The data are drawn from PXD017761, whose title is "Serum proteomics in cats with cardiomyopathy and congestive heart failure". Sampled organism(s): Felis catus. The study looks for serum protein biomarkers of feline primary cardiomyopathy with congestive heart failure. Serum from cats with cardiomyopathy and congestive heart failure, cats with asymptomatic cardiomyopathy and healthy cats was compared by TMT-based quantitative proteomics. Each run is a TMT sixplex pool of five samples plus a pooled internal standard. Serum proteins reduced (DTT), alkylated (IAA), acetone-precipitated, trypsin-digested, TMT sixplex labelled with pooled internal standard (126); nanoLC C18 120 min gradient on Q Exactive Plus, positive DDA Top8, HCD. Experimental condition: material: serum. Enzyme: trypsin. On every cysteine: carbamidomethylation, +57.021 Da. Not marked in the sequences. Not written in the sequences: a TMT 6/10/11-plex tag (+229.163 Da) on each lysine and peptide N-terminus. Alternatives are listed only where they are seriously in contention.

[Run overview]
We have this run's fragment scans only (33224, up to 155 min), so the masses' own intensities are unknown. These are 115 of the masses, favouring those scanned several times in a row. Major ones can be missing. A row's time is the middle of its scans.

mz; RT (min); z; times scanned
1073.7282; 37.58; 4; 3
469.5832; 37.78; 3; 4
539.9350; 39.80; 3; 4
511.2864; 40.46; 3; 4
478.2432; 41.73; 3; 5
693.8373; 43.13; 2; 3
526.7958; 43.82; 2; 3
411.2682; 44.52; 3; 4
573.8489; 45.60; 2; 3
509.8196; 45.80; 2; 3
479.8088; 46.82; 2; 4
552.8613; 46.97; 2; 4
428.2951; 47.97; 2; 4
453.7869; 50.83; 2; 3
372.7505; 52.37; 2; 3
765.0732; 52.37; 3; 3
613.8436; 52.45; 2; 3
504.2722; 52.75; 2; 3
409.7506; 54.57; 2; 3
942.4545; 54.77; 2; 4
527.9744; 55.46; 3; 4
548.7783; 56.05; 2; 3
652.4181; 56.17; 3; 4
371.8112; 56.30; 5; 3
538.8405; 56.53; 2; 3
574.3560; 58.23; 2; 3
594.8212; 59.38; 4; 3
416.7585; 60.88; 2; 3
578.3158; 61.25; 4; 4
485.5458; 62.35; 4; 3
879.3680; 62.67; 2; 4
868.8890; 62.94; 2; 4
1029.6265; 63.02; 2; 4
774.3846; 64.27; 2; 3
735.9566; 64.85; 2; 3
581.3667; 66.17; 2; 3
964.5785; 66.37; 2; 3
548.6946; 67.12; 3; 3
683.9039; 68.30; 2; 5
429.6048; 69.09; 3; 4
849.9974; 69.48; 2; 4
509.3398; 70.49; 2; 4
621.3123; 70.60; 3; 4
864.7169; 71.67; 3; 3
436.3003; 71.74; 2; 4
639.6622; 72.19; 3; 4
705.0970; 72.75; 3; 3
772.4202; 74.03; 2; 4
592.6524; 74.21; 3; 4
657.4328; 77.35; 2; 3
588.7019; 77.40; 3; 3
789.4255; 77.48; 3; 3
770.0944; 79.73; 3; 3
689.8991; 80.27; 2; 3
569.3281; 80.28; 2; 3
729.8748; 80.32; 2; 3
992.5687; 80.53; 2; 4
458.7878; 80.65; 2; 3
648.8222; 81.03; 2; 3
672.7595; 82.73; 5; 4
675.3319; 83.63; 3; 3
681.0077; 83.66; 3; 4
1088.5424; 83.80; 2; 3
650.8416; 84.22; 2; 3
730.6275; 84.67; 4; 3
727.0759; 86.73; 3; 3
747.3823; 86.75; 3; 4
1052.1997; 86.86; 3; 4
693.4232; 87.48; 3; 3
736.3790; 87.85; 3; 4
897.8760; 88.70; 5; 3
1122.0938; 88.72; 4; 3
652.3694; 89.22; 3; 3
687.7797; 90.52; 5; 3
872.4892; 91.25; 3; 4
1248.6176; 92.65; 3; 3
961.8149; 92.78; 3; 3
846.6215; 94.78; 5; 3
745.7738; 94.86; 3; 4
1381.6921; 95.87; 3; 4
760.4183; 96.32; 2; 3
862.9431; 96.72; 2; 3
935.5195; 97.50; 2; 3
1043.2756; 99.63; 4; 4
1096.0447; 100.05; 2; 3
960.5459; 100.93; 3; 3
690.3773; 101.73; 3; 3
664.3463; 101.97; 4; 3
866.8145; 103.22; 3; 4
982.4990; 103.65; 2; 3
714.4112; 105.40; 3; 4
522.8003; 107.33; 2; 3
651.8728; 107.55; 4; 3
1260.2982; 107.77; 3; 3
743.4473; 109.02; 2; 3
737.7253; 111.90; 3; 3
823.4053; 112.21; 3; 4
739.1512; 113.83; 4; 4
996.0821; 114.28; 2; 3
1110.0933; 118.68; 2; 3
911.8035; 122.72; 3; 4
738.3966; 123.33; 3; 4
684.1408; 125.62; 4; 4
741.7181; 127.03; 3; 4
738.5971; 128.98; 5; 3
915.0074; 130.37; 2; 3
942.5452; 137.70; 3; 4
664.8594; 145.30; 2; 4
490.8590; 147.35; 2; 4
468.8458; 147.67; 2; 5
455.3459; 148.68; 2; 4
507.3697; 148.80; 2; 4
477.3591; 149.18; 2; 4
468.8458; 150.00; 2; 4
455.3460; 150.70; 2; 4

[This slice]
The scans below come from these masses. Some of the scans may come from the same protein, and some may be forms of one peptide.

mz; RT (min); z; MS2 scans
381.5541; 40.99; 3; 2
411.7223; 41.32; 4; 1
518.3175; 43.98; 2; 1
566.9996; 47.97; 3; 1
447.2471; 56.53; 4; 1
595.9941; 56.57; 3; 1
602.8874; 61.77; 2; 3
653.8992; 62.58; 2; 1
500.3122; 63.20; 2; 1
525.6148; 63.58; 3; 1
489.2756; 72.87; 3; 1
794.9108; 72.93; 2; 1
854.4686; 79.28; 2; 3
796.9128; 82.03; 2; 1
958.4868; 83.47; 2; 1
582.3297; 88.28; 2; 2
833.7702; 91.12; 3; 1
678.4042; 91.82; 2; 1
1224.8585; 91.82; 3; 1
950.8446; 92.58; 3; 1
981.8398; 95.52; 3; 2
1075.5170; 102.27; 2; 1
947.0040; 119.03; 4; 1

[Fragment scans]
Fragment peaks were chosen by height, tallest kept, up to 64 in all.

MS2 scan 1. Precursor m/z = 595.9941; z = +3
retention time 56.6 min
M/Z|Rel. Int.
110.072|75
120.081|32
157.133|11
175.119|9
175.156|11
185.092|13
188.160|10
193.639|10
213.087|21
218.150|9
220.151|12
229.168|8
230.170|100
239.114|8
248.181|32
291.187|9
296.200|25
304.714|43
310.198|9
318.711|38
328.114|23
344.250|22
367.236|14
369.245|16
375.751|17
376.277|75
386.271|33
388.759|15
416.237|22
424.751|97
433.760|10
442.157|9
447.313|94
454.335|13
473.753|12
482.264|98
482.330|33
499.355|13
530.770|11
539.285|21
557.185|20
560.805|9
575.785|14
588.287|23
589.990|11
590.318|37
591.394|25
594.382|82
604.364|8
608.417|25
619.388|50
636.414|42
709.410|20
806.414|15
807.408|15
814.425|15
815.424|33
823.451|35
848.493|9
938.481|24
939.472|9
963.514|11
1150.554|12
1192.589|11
Peak identities:
| m/z | ion |
|---|---|
| 376.277 | y1 +K |
| 447.313 | y2 +A |
| 594.382 | y3 +F |
| 709.410 | y4 +D |
| 823.451 | y5 +N |
| 938.481 | y6 +D |
| 1150.554 | y8 +PD |
| 575.785 | y8²⁺ |
| 386.271 | b1 +R |
| 193.639 | b1²⁺ |
| 499.355 | b2 +L |
| 636.414 | b3 +H |
| 318.711 | b3²⁺ |
| 367.236 | b4²⁺ +P |
| 848.493 | b5 +D |
| 424.751 | b5²⁺ |
| 963.514 | b6 +D |
| 482.264 | b6²⁺ |
| 539.285 | b7²⁺ +N |
| 1192.589 | b8 +D |
| 482.330 | b2-NH3 |
| 619.388 | b3-NH3 |
| 310.198 | b3-NH3²⁺ |
| 416.237 | b5-NH3²⁺ |
| 473.753 | b6-NH3²⁺ |
| 530.770 | b7-NH3²⁺ |
| 588.287 | b8-NH3²⁺ |
| 608.417 | a3 |
| 589.990 | p-H2O³⁺ |
| 590.318 | p-NH3³⁺ |
| 185.092 | internal-PD-CO |
| 213.087 | internal-PD |
| 328.114 | internal-PDD |
| 442.157 | internal-PDDN |
| 557.185 | internal-PDDND |
| 110.072 | Imm-H |
| 120.081 | Imm-F |
| 230.170 | whole tag |
Peptide call: RLHPDDNDFAK (confident)
Source protein: Lipocalin/cytosolic fatty-acid binding domain-containing protein (LOC109496317, A0ABI7VUI2)

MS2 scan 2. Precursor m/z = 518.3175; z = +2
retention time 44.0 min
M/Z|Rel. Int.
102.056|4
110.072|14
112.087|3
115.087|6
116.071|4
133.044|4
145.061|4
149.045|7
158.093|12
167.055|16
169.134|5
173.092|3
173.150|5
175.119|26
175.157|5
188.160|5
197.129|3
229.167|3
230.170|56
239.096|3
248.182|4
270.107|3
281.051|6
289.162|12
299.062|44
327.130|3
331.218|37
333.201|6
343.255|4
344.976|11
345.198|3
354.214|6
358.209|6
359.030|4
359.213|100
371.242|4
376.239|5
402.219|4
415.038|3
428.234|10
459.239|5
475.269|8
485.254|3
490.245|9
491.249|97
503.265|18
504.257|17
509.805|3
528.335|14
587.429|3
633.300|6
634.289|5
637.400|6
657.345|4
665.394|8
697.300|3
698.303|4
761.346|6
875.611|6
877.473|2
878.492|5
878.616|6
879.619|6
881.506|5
Peak identities: none made
Peptide call: no reliable match

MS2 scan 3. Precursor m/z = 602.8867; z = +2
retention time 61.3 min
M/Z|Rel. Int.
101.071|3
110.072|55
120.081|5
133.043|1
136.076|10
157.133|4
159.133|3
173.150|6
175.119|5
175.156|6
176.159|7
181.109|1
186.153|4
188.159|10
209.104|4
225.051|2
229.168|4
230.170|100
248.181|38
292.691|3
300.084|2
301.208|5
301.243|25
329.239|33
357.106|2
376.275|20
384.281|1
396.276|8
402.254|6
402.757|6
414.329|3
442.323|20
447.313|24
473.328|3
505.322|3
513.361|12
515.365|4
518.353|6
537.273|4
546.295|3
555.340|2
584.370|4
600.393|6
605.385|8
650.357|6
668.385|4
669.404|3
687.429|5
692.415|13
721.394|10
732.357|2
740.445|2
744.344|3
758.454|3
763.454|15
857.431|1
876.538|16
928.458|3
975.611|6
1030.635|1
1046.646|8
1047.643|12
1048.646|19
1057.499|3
Peak identities:
| m/z | ion |
|---|---|
| 376.275 | y1 +K |
| 447.313 | y2 +A |
| 518.353 | y3 +A |
| 763.454 | y6 +SSA |
| 876.538 | y7 +I |
| 329.239 | b1 +V |
| 442.323 | b2 +I |
| 687.429 | b5 +SSA |
| 758.454 | b6 +A |
| 740.445 | b6-H2O |
| 301.243 | a1 |
| 414.329 | a2 |
| 230.170 | whole tag |
Peptide call: VISSAAAK (leaning) / VISASAAK (doubtful)
The peaks leave doubt about the order of one residue pair.
Source protein: Glutamyl-tRNA(Gln) amidotransferase subunit B, mitochondrial (GATB, A0ABI7Y0Z8), if the peptide is right

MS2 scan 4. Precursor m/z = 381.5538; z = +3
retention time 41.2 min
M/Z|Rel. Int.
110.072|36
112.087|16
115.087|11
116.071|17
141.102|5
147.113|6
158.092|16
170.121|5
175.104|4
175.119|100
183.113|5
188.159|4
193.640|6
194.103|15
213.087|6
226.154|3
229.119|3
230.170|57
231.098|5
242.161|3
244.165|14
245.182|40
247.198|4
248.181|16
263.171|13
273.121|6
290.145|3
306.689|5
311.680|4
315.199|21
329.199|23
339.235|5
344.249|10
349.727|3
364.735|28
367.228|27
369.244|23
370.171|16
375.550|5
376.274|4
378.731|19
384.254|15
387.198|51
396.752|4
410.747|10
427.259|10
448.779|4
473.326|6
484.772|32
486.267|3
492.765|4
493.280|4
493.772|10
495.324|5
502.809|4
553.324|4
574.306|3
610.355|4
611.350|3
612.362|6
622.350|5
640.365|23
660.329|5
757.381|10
Peak identities:
| m/z | ion |
|---|---|
| 175.119 | y1 +R |
| 290.145 | y2 +D |
| 387.198 | y3 +P |
| 194.103 | y3²⁺ |
| 486.267 | y4 +V |
| 660.329 | y6 +SS |
| 757.381 | y7 +P |
| 193.640 | b1²⁺ +R |
| 242.161 | b2²⁺ +P |
| 329.199 | b4²⁺ +SS |
| 378.731 | b5²⁺ +V |
| 427.259 | b6²⁺ +P |
| 484.772 | b7²⁺ +D |
| 158.092 | y1-NH3 |
| 273.121 | y2-NH3 |
| 370.171 | y3-NH3 |
| 553.324 | b3-NH3 |
| 640.365 | b4-NH3 |
| 375.550 | p-H2O³⁺ |
| 213.087 | internal-PD |
| 112.087 | Imm-R-NH3 |
| 230.170 | whole tag |
Peptide call: RPSSVPDR (confident)
Source protein: Ig lambda variable (A0A291NH82)

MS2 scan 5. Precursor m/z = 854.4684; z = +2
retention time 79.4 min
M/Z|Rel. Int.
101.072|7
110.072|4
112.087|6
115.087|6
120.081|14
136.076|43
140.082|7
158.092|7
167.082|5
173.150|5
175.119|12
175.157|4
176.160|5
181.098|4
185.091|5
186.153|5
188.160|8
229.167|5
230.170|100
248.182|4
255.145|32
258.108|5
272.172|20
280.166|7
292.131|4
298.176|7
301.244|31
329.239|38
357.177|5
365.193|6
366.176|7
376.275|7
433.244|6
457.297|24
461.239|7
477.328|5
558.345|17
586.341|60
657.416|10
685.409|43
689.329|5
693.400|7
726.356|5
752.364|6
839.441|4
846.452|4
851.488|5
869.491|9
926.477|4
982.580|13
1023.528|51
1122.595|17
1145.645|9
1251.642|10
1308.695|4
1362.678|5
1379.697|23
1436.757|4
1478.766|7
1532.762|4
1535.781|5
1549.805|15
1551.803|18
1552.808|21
Peak identities:
| m/z | ion |
|---|---|
| 175.119 | y1 +R |
| 272.172 | y2 +P |
| 726.356 | y5 +YYQ |
| 839.441 | y6 +L |
| 926.477 | y7 +S |
| 1023.528 | y8 +P |
| 1122.595 | y9 +V |
| 1251.642 | y10 +E |
| 1379.697 | y11 +Q |
| 329.239 | b1 +V |
| 457.297 | b2 +Q |
| 586.341 | b3 +E |
| 685.409 | b4 +V |
| 869.491 | b6 +PS |
| 982.580 | b7 +L |
| 1145.645 | b8 +Y |
| 1308.695 | b9 +Y |
| 1436.757 | b10 +Q |
| 158.092 | y1-NH3 |
| 255.145 | y2-NH3 |
| 1362.678 | y11-NH3 |
| 851.488 | b6-H2O |
| 301.244 | a1 |
| 558.345 | a3 |
| 657.416 | a4 |
| 167.082 | internal-PS-H2O |
| 185.091 | internal-PS |
| 258.108 | internal-QE |
| 280.166 | internal-PSL-H2O |
| 292.131 | internal-YQ |
| 298.176 | internal-PSL |
| 357.177 | internal-QEV |
| 461.239 | internal-PSLY |
| 752.364 | internal-PSLYYQ |
| 101.072 | Imm-Q |
| 112.087 | Imm-R-NH3 |
| 136.076 | Imm-Y |
| 230.170 | whole tag |
Peptide call: VQEVPSLYYQPR (confident)
Source protein: Pregnancy zone protein-like (PZP, A0ABI7YCX2)

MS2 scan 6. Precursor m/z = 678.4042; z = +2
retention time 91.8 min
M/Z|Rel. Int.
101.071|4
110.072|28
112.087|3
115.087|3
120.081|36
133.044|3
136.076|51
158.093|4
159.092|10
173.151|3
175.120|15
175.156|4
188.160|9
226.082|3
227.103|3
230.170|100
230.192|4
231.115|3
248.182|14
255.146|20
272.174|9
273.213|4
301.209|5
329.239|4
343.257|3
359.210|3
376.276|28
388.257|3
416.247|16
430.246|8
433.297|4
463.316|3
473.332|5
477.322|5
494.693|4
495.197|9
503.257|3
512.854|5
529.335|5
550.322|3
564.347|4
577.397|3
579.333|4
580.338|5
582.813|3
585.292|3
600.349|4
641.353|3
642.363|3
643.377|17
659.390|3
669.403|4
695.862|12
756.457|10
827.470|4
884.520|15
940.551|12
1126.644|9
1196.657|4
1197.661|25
Peak identities:
| m/z | ion |
|---|---|
| 175.120 | y1 +R |
| 272.174 | y2 +P |
| 359.210 | y3 +S |
| 600.349 | y5 +QL |
| 827.470 | y7 +NI |
| 940.551 | y8 +L |
| 416.247 | b1 +W |
| 529.335 | b2 +L |
| 643.377 | b3 +N |
| 756.457 | b4 +I |
| 884.520 | b5 +Q |
| 158.093 | y1-NH3 |
| 255.146 | y2-NH3 |
| 388.257 | a1 |
| 669.403 | p-H2O²⁺ |
| 101.071 | Imm-Q |
| 112.087 | Imm-R-NH3 |
| 159.092 | Imm-W |
| 230.170 | whole tag |
Peptide call: WLNIQLSPR (confident)
Source protein: Carboxypeptidase N subunit 2 (CPN2, A0ABI7ZCT4)

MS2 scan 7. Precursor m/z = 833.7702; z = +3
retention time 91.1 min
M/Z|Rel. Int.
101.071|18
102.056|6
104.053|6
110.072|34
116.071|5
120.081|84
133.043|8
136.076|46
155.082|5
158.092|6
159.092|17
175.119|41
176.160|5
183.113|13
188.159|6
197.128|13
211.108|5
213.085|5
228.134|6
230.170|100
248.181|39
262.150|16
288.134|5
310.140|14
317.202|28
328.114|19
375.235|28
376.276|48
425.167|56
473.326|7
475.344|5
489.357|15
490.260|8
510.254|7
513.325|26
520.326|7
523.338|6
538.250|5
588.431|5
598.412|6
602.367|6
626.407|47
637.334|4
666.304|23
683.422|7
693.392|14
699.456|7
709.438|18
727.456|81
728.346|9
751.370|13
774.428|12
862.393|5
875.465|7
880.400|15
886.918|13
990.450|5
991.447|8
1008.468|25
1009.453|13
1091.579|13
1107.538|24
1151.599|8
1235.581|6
Peak identities:
| m/z | ion |
|---|---|
| 175.119 | y1 +R |
| 262.150 | y2 +S |
| 375.235 | y3 +I |
| 490.260 | y4 +D |
| 637.334 | y5 +F |
| 751.370 | y6 +N |
| 880.400 | y7 +E |
| 1008.468 | y8 +Q |
| 1107.538 | y9 +V |
| 1235.581 | y10 +Q |
| 886.918 | y15²⁺ |
| 317.202 | b1 +S |
| 513.325 | b3 +PV |
| 626.407 | b4 +L |
| 727.456 | b5 +T |
| 1151.599 | b9 |
| 158.092 | y1-NH3 |
| 862.393 | y7-H2O |
| 990.450 | y8-H2O |
| 991.447 | y8-NH3 |
| 709.438 | b5-H2O |
| 598.412 | a4 |
| 699.456 | a5 |
| 197.128 | internal-PV |
| 213.085 | internal-PD |
| 228.134 | internal-QV |
| 310.140 | internal-PPD |
| 328.114 | internal-PDD |
| 425.167 | internal-PPDD |
| 538.250 | internal-PPDDI |
| 666.304 | internal-PPDDIQ |
| 101.071 | Imm-Q |
| 102.056 | Imm-E |
| 120.081 | Imm-F |
| 230.170 | whole tag |
Peptide call: SPVLTPPDDIQVQENFDISR (confident)
Source protein: Protein AMBP (AMBP, E1CJT2)

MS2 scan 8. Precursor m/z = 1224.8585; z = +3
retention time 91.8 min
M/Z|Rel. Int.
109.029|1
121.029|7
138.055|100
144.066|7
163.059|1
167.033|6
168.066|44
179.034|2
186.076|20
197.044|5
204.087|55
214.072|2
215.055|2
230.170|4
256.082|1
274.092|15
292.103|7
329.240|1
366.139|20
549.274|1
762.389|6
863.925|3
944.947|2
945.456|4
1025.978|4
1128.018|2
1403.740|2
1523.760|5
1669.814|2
Peak identities: none made
Peptide call: no confident match

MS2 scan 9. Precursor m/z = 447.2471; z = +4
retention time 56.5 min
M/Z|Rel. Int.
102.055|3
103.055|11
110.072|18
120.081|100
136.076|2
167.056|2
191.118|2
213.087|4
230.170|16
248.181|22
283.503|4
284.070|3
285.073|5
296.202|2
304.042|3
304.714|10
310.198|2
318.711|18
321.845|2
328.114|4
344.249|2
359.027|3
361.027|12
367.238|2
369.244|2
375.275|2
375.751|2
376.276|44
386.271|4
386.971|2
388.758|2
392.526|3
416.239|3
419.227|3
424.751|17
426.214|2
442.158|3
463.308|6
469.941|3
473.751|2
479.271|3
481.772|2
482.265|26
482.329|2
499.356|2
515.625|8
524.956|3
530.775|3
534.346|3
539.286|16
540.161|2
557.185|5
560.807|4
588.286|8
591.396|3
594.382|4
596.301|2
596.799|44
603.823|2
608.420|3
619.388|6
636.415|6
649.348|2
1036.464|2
The same neutral mass as scan 1, in a different charge state and at about the same time. Recurring here: that scan's b3, b3²⁺, b4²⁺, b5²⁺, b6²⁺, b7²⁺, y1 and y3.
Peak identities:
| m/z | ion |
|---|---|
| 376.276 | y1 +K |
| 594.382 | y3 +FA |
| 386.271 | b1 +R |
| 499.356 | b2 +L |
| 636.415 | b3 +H |
| 318.711 | b3²⁺ |
| 367.238 | b4²⁺ +P |
| 424.751 | b5²⁺ +D |
| 283.503 | b5³⁺ |
| 482.265 | b6²⁺ +D |
| 321.845 | b6³⁺ |
| 539.286 | b7²⁺ +N |
| 596.799 | b8²⁺ +D |
| 482.329 | b2-NH3 |
| 619.388 | b3-NH3 |
| 310.198 | b3-NH3²⁺ |
| 416.239 | b5-NH3²⁺ |
| 473.751 | b6-NH3²⁺ |
| 530.775 | b7-NH3²⁺ |
| 588.286 | b8-NH3²⁺ |
| 608.420 | a3 |
| 213.087 | internal-PD |
| 328.114 | internal-PDD |
| 442.158 | internal-PDDN |
| 557.185 | internal-PDDND |
| 110.072 | Imm-H |
| 120.081 | Imm-F |
| 230.170 | whole tag |
Peptide call: RLHPDDNDFAK (confident)
Source protein: Lipocalin/cytosolic fatty-acid binding domain-containing protein (LOC109496317, A0ABI7VUI2)

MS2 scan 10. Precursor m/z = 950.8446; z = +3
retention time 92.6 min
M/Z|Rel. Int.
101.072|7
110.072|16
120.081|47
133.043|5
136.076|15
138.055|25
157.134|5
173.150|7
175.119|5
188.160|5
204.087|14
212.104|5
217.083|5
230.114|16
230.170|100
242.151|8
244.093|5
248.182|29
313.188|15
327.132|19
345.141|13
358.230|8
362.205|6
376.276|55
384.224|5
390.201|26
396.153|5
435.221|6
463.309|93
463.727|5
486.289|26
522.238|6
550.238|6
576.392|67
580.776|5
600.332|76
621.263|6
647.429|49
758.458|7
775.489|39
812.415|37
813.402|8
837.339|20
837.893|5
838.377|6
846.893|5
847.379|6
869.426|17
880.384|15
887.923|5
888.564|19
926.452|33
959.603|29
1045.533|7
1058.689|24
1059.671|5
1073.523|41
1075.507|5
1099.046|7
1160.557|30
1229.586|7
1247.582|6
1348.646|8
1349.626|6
Peak identities:
| m/z | ion |
|---|---|
| 376.276 | y1 +K |
| 463.309 | y2 +S |
| 576.392 | y3 +L |
| 647.429 | y4 +A |
| 775.489 | y5 +Q |
| 888.564 | y6 +L |
| 959.603 | y7 +A |
| 1058.689 | y8 +V |
| 358.230 | b1 +Q |
| 486.289 | b2 +Q |
| 600.332 | b3 +N |
| 812.415 | b5 +PN(deam) |
| 869.426 | b6 +G |
| 926.452 | b7 +G |
| 1073.523 | b8 +F |
| 1160.557 | b9 +S |
| 1247.582 | b10 +S |
| 1348.646 | b11 +T |
| 758.458 | y5-NH3 |
| 1229.586 | b10-H2O |
| 1045.533 | a8 |
| 212.104 | internal-NP |
| 217.083 | internal-DT |
| 230.114 | internal-TQ |
| 242.151 | internal-LQ |
| 244.093 | internal-QD |
| 313.188 | internal-ALQ |
| 327.132 | internal-NPN(deam) |
| 345.141 | internal-TQD |
| 384.224 | internal-ALQA |
| 101.072 | Imm-Q |
| 120.081 | Imm-F |
| 230.170 | whole tag |
Peptide call: QQNPN(deam)GGFSSTQDTVVALQALSK isolated at M+1 (fairly confident)
Source protein: Pregnancy zone protein-like (PZP, A0ABI7YCX2)

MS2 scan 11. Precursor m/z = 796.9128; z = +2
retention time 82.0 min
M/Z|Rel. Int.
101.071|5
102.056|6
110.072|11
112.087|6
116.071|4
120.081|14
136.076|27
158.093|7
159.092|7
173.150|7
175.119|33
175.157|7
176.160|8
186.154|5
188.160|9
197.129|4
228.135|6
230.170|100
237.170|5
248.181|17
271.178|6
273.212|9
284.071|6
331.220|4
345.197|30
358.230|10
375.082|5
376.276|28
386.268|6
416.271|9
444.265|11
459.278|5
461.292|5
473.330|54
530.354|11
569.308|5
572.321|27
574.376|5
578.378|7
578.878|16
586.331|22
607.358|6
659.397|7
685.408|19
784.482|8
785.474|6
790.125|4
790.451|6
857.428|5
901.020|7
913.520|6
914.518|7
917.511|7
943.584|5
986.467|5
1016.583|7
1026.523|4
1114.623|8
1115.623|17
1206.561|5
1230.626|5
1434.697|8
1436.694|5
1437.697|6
Peak identities:
| m/z | ion |
|---|---|
| 175.119 | y1 +R |
| 607.358 | y5 |
| 331.220 | b1 +T |
| 857.428 | b5 |
| 986.467 | b6 +E |
| 1206.561 | b8 +YG |
| 158.093 | y1-NH3 |
| 271.178 | y2-NH3 |
| 102.056 | Imm-E |
| 112.087 | Imm-R-NH3 |
| 120.081 | Imm-F |
| 136.076 | Imm-Y |
| 230.170 | whole tag |
Peptide call: TSFYEEYGVIR (confident)
Source protein: Hexose-6-phosphate dehydrogenase/glucose 1-dehydrogenase (H6PD, A0ABI8AH70)

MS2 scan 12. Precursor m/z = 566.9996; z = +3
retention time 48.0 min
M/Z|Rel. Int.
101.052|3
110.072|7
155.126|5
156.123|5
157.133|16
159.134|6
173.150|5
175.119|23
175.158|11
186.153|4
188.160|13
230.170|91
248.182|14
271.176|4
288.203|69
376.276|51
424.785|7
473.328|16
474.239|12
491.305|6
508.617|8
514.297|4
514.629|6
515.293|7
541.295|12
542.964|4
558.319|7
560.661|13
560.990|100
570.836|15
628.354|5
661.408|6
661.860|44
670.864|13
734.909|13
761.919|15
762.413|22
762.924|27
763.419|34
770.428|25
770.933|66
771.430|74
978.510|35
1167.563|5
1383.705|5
Peak identities: none made
Peptide call: unidentified

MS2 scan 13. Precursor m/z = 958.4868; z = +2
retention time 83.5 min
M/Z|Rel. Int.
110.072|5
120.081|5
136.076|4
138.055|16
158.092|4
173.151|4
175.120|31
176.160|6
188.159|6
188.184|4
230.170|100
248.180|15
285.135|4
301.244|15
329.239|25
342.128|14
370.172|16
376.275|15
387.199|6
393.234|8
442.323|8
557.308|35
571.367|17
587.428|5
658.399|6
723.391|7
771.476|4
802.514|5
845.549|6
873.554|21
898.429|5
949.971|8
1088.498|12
Peak identities:
| m/z | ion |
|---|---|
| 175.120 | y1 +R |
| 387.199 | y3 +PD |
| 557.308 | y5 +VA |
| 898.429 | y8 +PED |
| 329.239 | b1 +V |
| 442.323 | b2 +L |
| 571.367 | b3 +E |
| 658.399 | b4 +S |
| 771.476 | b5 +L |
| 158.092 | y1-NH3 |
| 370.172 | y3-NH3 |
| 301.244 | a1 |
| 949.971 | p-NH3²⁺ |
| 342.128 | internal-PED |
| 230.170 | whole tag |
Peptide call: VLESLSCPEDVAPDR (confident)
Source protein: Hexose-6-phosphate dehydrogenase/glucose 1-dehydrogenase (H6PD, A0ABI8AH70)

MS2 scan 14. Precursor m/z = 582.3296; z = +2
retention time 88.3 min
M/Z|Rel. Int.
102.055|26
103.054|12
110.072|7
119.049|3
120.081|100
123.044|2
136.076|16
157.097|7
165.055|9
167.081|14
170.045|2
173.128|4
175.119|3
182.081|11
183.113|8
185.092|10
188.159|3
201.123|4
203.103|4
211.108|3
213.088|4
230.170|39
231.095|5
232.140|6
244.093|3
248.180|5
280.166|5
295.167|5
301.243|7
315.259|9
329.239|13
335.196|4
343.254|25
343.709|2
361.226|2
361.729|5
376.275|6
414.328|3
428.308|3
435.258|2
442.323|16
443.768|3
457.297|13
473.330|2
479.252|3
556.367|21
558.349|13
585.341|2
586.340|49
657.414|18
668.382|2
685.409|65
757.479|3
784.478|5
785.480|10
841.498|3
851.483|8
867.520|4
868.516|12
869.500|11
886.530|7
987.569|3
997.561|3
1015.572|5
Against scan 5, the neutral mass is about 544.28 Da lighter. Recurring here: scan 5's b1, b2, b3, b4 and b6. Moved by the same mass: scan 5's y5 to 182.081 (y1 here), y6 to 295.167 (y2 here), y8 to 479.252 (y4 here).
Peak identities:
| m/z | ion |
|---|---|
| 182.081 | y1 +Y |
| 295.167 | y2 +L |
| 479.252 | y4 +PS |
| 329.239 | b1 +V |
| 457.297 | b2 +Q |
| 586.340 | b3 +E |
| 685.409 | b4 +V |
| 869.500 | b6 +PS |
| 668.382 | b4-NH3 |
| 851.483 | b6-H2O |
| 301.243 | a1 |
| 558.349 | a3 |
| 657.414 | a4 |
| 841.498 | a6 |
| 102.055 | Imm-E |
| 136.076 | Imm-Y |
| 230.170 | whole tag |
Peptide call: VQEVPSLY (confident)
Source protein: Pregnancy zone protein-like (PZP, A0ABI7YCX2)

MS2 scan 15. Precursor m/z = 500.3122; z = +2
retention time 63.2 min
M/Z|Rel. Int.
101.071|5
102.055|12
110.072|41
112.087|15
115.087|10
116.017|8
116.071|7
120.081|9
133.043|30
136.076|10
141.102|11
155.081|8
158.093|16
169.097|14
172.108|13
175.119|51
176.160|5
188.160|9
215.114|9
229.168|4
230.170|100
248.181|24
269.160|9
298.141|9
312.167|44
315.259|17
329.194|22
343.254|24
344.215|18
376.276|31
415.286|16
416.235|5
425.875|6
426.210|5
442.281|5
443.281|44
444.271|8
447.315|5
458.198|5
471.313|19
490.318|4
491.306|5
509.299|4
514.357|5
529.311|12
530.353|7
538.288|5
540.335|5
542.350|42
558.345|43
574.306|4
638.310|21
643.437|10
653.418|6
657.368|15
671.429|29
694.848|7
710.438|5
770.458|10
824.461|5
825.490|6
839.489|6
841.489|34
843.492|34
Peak identities:
| m/z | ion |
|---|---|
| 175.119 | y1 +R |
| 329.194 | y3 +PG |
| 442.281 | y4 +L |
| 529.311 | y5 +S |
| 657.368 | y6 +Q |
| 343.254 | b1 +L |
| 471.313 | b2 +Q |
| 558.345 | b3 +S |
| 671.429 | b4 +L |
| 158.093 | y1-NH3 |
| 215.114 | y2-NH3 |
| 312.167 | y3-NH3 |
| 540.335 | b3-H2O |
| 653.418 | b4-H2O |
| 315.259 | a1 |
| 530.353 | a3 |
| 643.437 | a4 |
| 491.306 | p-H2O²⁺ |
| 101.071 | Imm-Q |
| 112.087 | Imm-R-NH3 |
| 230.170 | whole tag |
Peptide call: LQSLPGR (confident)
Source protein: Carboxypeptidase N subunit 2 (CPN2, A0ABI7ZCT4)

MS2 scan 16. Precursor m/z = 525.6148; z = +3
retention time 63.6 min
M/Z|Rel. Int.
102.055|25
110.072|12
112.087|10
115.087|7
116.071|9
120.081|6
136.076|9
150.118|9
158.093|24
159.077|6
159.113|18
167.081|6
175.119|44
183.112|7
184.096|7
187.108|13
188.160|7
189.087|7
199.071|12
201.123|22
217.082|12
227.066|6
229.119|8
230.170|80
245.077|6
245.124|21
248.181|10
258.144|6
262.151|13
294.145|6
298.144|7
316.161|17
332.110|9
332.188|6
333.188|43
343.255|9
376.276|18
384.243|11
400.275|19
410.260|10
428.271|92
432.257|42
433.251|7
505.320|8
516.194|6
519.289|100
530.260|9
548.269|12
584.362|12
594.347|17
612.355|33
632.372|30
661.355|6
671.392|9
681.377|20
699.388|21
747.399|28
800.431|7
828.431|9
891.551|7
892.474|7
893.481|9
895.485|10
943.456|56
Peak identities:
| m/z | ion |
|---|---|
| 175.119 | y1 +R |
| 262.151 | y2 +S |
| 333.188 | y3 +A |
| 432.257 | y4 +V |
| 519.289 | y5 +S |
| 632.372 | y6 +L |
| 747.399 | y7 +D |
| 428.271 | b2 +PT |
| 612.355 | b4 +PS |
| 699.388 | b5 +S |
| 828.431 | b6 +E |
| 943.456 | b7 +D |
| 158.093 | y1-NH3 |
| 245.124 | y2-NH3 |
| 316.161 | y3-NH3 |
| 410.260 | b2-H2O |
| 594.347 | b4-H2O |
| 681.377 | b5-H2O |
| 400.275 | a2 |
| 584.362 | a4 |
| 671.392 | a5 |
| 800.431 | a6 |
| 159.077 | internal-AS |
| 159.113 | internal-SV-CO |
| 183.112 | internal-LS-H2O |
| 187.108 | internal-SV |
| 189.087 | internal-SE-CO |
| 199.071 | internal-SE-H2O |
| 201.123 | internal-LS |
| 217.082 | internal-SE |
| 227.066 | internal-ED-H2O |
| 229.119 | internal-DL |
| 245.077 | internal-ED |
| 258.144 | internal-SVA |
| 332.110 | internal-SED |
| 516.194 | internal-PSSED |
| 102.055 | Imm-E |
| 112.087 | Imm-R-NH3 |
| 230.170 | whole tag |
Peptide call: PTPSSEDLSVASR (confident)
Source protein: Pregnancy zone protein-like (PZP, A0ABI7YCX2)

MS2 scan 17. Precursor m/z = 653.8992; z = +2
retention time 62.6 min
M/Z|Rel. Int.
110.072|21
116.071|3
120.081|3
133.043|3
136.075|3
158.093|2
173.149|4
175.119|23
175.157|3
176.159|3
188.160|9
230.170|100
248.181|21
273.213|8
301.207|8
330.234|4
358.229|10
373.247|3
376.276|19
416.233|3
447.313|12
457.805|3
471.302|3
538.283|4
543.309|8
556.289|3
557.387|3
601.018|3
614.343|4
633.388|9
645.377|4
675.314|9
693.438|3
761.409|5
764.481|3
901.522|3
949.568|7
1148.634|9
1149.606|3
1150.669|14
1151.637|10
Peak identities:
| m/z | ion |
|---|---|
| 376.276 | y1 +K |
| 447.313 | y2 +A |
| 693.438 | y4 +FV |
| 764.481 | y5 +A |
| 949.568 | y7 +GQ |
| 358.229 | b1 +Q |
| 543.309 | b3 +GQ |
| 614.343 | b4 +A |
| 761.409 | b5 +F |
| 330.234 | a1 |
| 645.377 | p-NH3²⁺ |
| 120.081 | Imm-F |
| 230.170 | whole tag |
Peptide call: QGQAFVAK (confident)
Source protein: Hexose-6-phosphate dehydrogenase/glucose 1-dehydrogenase (H6PD, A0ABI8AH70)

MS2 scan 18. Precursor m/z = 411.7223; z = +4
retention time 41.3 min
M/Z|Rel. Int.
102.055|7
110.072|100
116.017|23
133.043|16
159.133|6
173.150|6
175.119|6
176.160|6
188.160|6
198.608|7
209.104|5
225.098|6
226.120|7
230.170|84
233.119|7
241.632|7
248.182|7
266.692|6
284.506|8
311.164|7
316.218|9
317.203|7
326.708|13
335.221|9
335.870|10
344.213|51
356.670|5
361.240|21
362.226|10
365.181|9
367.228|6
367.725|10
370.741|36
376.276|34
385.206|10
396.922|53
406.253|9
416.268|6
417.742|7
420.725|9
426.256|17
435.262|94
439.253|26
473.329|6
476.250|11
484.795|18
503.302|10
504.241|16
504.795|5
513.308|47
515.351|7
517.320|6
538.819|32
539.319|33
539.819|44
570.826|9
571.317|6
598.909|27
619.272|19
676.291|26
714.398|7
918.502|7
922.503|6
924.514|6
Peak identities:
| m/z | ion |
|---|---|
| 376.276 | y1 +K |
| 266.692 | y2²⁺ +R |
| 335.221 | y3²⁺ +H |
| 370.741 | y4²⁺ +A |
| 435.262 | y5²⁺ +E |
| 484.795 | y6²⁺ +V |
| 513.308 | y7²⁺ +G |
| 570.826 | y8²⁺ +D |
| 344.213 | b1 +N |
| 504.241 | b2 +C |
| 619.272 | b3 +D |
| 676.291 | b4 +G |
| 515.351 | y2-NH3 |
| 326.708 | y3-NH3²⁺ |
| 362.226 | y4-NH3²⁺ |
| 426.256 | y5-H2O²⁺ |
| 504.795 | y7-NH3²⁺ |
| 316.218 | a1 |
| 476.250 | a2 |
| 209.104 | internal-AH |
| 102.055 | Imm-E |
| 110.072 | Imm-H |
| 133.043 | Imm-C(cam) |
| 230.170 | whole tag |
Peptide call: NCDGVEAHRK (confident)
Source protein: Pregnancy zone protein-like (PZP, A0ABI7YCX2)

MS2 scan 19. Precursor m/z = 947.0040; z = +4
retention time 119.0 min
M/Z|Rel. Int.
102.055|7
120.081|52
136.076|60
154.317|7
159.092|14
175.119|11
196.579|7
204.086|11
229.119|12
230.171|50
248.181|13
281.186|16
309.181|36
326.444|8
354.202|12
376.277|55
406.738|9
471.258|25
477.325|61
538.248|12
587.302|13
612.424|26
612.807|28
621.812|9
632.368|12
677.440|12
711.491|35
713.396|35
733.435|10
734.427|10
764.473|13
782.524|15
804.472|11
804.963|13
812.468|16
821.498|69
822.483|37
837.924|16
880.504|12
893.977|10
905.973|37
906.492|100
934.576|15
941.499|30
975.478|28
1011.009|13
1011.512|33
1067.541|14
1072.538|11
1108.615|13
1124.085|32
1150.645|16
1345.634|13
Peak identities:
| m/z | ion |
|---|---|
| 175.119 | y1 +R |
| 632.368 | y6 |
| 1345.634 | y13 |
| 893.977 | y17²⁺ |
| 975.478 | y18²⁺ +Y |
| 1011.009 | y19²⁺ +A |
| 1067.541 | y20²⁺ +L |
| 1124.085 | y21²⁺ +L |
| 713.396 | b5 |
| 812.468 | b6 +V |
| 941.499 | b7 +E |
| 1072.538 | b8 +M |
| 102.055 | Imm-E |
| 136.076 | Imm-Y |
| 1011.512 | y19²⁺ 13C |
Peptide call: APSVEVEMTSYLLLAYLTARPTPSSEDLSVASR isolated at M+2 (fairly confident)
Source protein: Pregnancy zone protein-like (PZP, A0ABI7YCX2)

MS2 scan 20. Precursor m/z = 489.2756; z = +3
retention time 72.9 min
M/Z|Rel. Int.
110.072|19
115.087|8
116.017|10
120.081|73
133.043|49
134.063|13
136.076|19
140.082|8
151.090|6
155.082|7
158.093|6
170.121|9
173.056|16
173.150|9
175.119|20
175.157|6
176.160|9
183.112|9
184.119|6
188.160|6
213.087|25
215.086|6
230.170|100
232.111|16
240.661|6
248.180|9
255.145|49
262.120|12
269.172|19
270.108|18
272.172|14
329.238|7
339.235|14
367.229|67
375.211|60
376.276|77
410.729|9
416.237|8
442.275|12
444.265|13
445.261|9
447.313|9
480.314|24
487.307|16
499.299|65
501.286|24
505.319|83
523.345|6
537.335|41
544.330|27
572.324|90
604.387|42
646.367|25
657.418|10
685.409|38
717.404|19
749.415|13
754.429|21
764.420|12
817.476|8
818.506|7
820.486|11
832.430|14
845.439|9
Peak identities:
| m/z | ion |
|---|---|
| 175.119 | y1 +R |
| 272.172 | y2 +P |
| 442.275 | y4 +GL |
| 499.299 | y5 +G |
| 646.367 | y6 +F |
| 717.404 | y7 +A |
| 832.430 | y8 +D |
| 367.229 | b1 +H |
| 184.119 | b1²⁺ |
| 480.314 | b2 +L |
| 240.661 | b2²⁺ |
| 537.335 | b3 +G |
| 269.172 | b3²⁺ |
| 749.415 | b5 +PD |
| 375.211 | b5²⁺ |
| 410.729 | b6²⁺ +A |
| 158.093 | y1-NH3 |
| 255.145 | y2-NH3 |
| 339.235 | a1 |
| 262.120 | internal-FGG |
| 270.108 | internal-GPD |
| 110.072 | Imm-H |
| 120.081 | Imm-F |
| 230.170 | whole tag |
Peptide call: HLGPDAFGGLPR (confident)
Source protein: Carboxypeptidase N subunit 2 (CPN2, A0ABI7ZCT4)

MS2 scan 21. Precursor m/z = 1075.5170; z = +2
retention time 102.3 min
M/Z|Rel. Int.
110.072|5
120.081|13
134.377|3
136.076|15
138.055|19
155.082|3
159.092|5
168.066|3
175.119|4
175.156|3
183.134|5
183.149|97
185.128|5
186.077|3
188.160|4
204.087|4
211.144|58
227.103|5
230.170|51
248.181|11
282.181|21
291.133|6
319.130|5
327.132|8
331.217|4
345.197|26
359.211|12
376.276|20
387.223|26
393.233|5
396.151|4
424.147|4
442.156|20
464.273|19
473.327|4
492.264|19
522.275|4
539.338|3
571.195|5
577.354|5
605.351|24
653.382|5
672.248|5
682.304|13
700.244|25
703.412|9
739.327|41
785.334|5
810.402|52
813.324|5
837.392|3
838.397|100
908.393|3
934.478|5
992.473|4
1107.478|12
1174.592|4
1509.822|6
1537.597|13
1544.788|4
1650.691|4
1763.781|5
Peak identities:
| m/z | ion |
|---|---|
| 387.223 | y4 |
| 359.211 | b1 +E |
| 522.275 | b2 +Y |
| 682.304 | b3 +C |
| 739.327 | b4 +G |
| 838.397 | b5 +V |
| 992.473 | b7 +PG |
| 1107.478 | b8 +N(deam) |
| 1650.691 | b13 |
| 1763.781 | b14 +L |
| 331.217 | a1 |
| 810.402 | a5 |
| 282.181 | internal-PIA |
| 442.156 | internal-PGN(deam)GD |
| 571.195 | internal-PGN(deam)GDE |
| 136.076 | Imm-Y |
| 230.170 | whole tag |
Peptide call: EYCGVPGN(deam)GDEELLPIAS (confident)
Source protein: Protein AMBP (AMBP, E1CJT2)

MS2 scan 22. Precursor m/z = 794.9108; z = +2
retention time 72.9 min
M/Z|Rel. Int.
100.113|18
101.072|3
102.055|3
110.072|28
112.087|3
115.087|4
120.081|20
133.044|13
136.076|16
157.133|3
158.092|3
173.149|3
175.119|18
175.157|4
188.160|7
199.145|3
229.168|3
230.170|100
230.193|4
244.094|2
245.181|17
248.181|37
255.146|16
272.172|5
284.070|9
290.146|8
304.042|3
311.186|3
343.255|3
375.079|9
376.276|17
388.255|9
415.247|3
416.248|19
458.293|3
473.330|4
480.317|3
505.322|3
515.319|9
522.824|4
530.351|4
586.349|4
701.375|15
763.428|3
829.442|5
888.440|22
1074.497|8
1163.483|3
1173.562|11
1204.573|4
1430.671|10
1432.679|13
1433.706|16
Peak identities:
| m/z | ion |
|---|---|
| 175.119 | y1 +R |
| 272.172 | y2 +P |
| 888.440 | y7 |
| 1074.497 | y9 +AD |
| 1173.562 | y10 +V |
| 416.248 | b1 +W |
| 515.319 | b2 +V |
| 586.349 | b3 +A |
| 701.375 | b4 +D |
| 829.442 | b5 +Q |
| 1204.573 | b8 +SQC |
| 158.092 | y1-NH3 |
| 255.146 | y2-NH3 |
| 388.255 | a1 |
| 101.072 | Imm-Q |
| 112.087 | Imm-R-NH3 |
| 133.044 | Imm-C(cam) |
| 230.170 | whole tag |
Peptide call: WVADQSQCLPR (confident)
Source protein: Hexose-6-phosphate dehydrogenase/glucose 1-dehydrogenase (H6PD, A0ABI8AH70)

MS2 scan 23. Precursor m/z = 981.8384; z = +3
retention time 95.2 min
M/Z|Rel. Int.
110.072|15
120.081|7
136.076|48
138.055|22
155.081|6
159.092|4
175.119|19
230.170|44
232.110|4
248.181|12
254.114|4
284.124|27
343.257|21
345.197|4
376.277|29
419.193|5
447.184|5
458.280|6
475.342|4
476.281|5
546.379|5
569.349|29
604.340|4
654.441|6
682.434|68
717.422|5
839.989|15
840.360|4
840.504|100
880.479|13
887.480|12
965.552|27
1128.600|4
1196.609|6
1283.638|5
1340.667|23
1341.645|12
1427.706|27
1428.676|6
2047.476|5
Peak identities:
| m/z | ion |
|---|---|
| 175.119 | y1 +R |
| 476.281 | y4 +TSL |
| 604.340 | y5 +Q |
| 717.422 | y6 +L |
| 880.479 | y7 +Y |
| 1196.609 | y10 +GCV |
| 1283.638 | y11 +S |
| 1340.667 | y12 +G |
| 1427.706 | y13 +S |
| 343.257 | b1 +L |
| 569.349 | b3 +PE |
| 682.434 | b4 +I |
| 965.552 | b7 +PGE |
| 1128.600 | b8 +Y |
| 654.441 | a4 |
| 155.081 | internal-PG |
| 284.124 | internal-PGE |
| 447.184 | internal-PGEY |
| 136.076 | Imm-Y |
| 230.170 | whole tag |
Peptide call: LPEIPGEYSTTVSGSGCVYLQTSLR (confident)
Source protein: Pregnancy zone protein-like (PZP, A0ABI7YCX2)

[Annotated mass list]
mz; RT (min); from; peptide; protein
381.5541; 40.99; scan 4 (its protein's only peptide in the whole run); RPSSVPDR; Ig lambda variable (A0A291NH82) (rests on one peptide)
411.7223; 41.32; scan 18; NCDGVEAHRK; PZP
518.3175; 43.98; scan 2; unknown; -
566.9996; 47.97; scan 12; unknown; -
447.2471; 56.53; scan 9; RLHPDDNDFAK; Lipocalin/cytosolic fatty-acid binding domain-containing protein (A0ABI7VUI2)
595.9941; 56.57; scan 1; RLHPDDNDFAK; Lipocalin/cytosolic fatty-acid binding domain-containing protein (A0ABI7VUI2)
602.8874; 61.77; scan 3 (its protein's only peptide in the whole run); VISSAAAK (uncertain); GATB, if the peptide is right (rests on one peptide)
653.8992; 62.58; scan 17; QGQAFVAK; H6PD
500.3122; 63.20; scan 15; LQSLPGR; CPN2
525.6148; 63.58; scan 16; PTPSSEDLSVASR; PZP
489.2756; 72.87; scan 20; HLGPDAFGGLPR; CPN2
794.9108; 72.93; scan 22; WVADQSQCLPR; H6PD
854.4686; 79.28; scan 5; VQEVPSLYYQPR; PZP
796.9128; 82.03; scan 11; TSFYEEYGVIR; H6PD
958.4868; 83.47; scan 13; VLESLSCPEDVAPDR; H6PD
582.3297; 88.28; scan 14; VQEVPSLY; PZP
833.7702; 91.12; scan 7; SPVLTPPDDIQVQENFDISR; AMBP
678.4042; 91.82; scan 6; WLNIQLSPR; CPN2
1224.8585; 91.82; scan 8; unknown; -
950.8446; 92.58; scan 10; QQNPN(deam)GGFSSTQDTVVALQALSK isolated at M+1; PZP
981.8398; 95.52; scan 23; LPEIPGEYSTTVSGSGCVYLQTSLR; PZP
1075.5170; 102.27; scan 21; EYCGVPGN(deam)GDEELLPIAS; AMBP
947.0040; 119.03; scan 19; APSVEVEMTSYLLLAYLTARPTPSSEDLSVASR isolated at M+2; PZP

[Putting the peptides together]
- Scans 5, 10, 14, 16, 18, 19 and 23: 7 peptides of Pregnancy zone protein-like (PZP, A0ABI7YCX2). These scans cover residues 1197-1241, 1249-1271, 1313-1337 and 1360-1369 of its 1485 residues.
- Scans 6, 15 and 20: 3 peptides of Carboxypeptidase N subunit 2 (CPN2, A0ABI7ZCT4). These scans cover residues 101-112, 171-177 and 515-523 of its 561 residues.
- Scans 7 and 21: 2 peptides of Protein AMBP (AMBP, E1CJT2). These scans cover residues 20-39 and 335-352 of its 352 residues.
- Scans 11, 13, 17 and 22: 4 peptides of Hexose-6-phosphate dehydrogenase/glucose 1-dehydrogenase (H6PD, A0ABI8AH70). These scans cover residues 240-262, 419-429 and 554-564 of its 960 residues.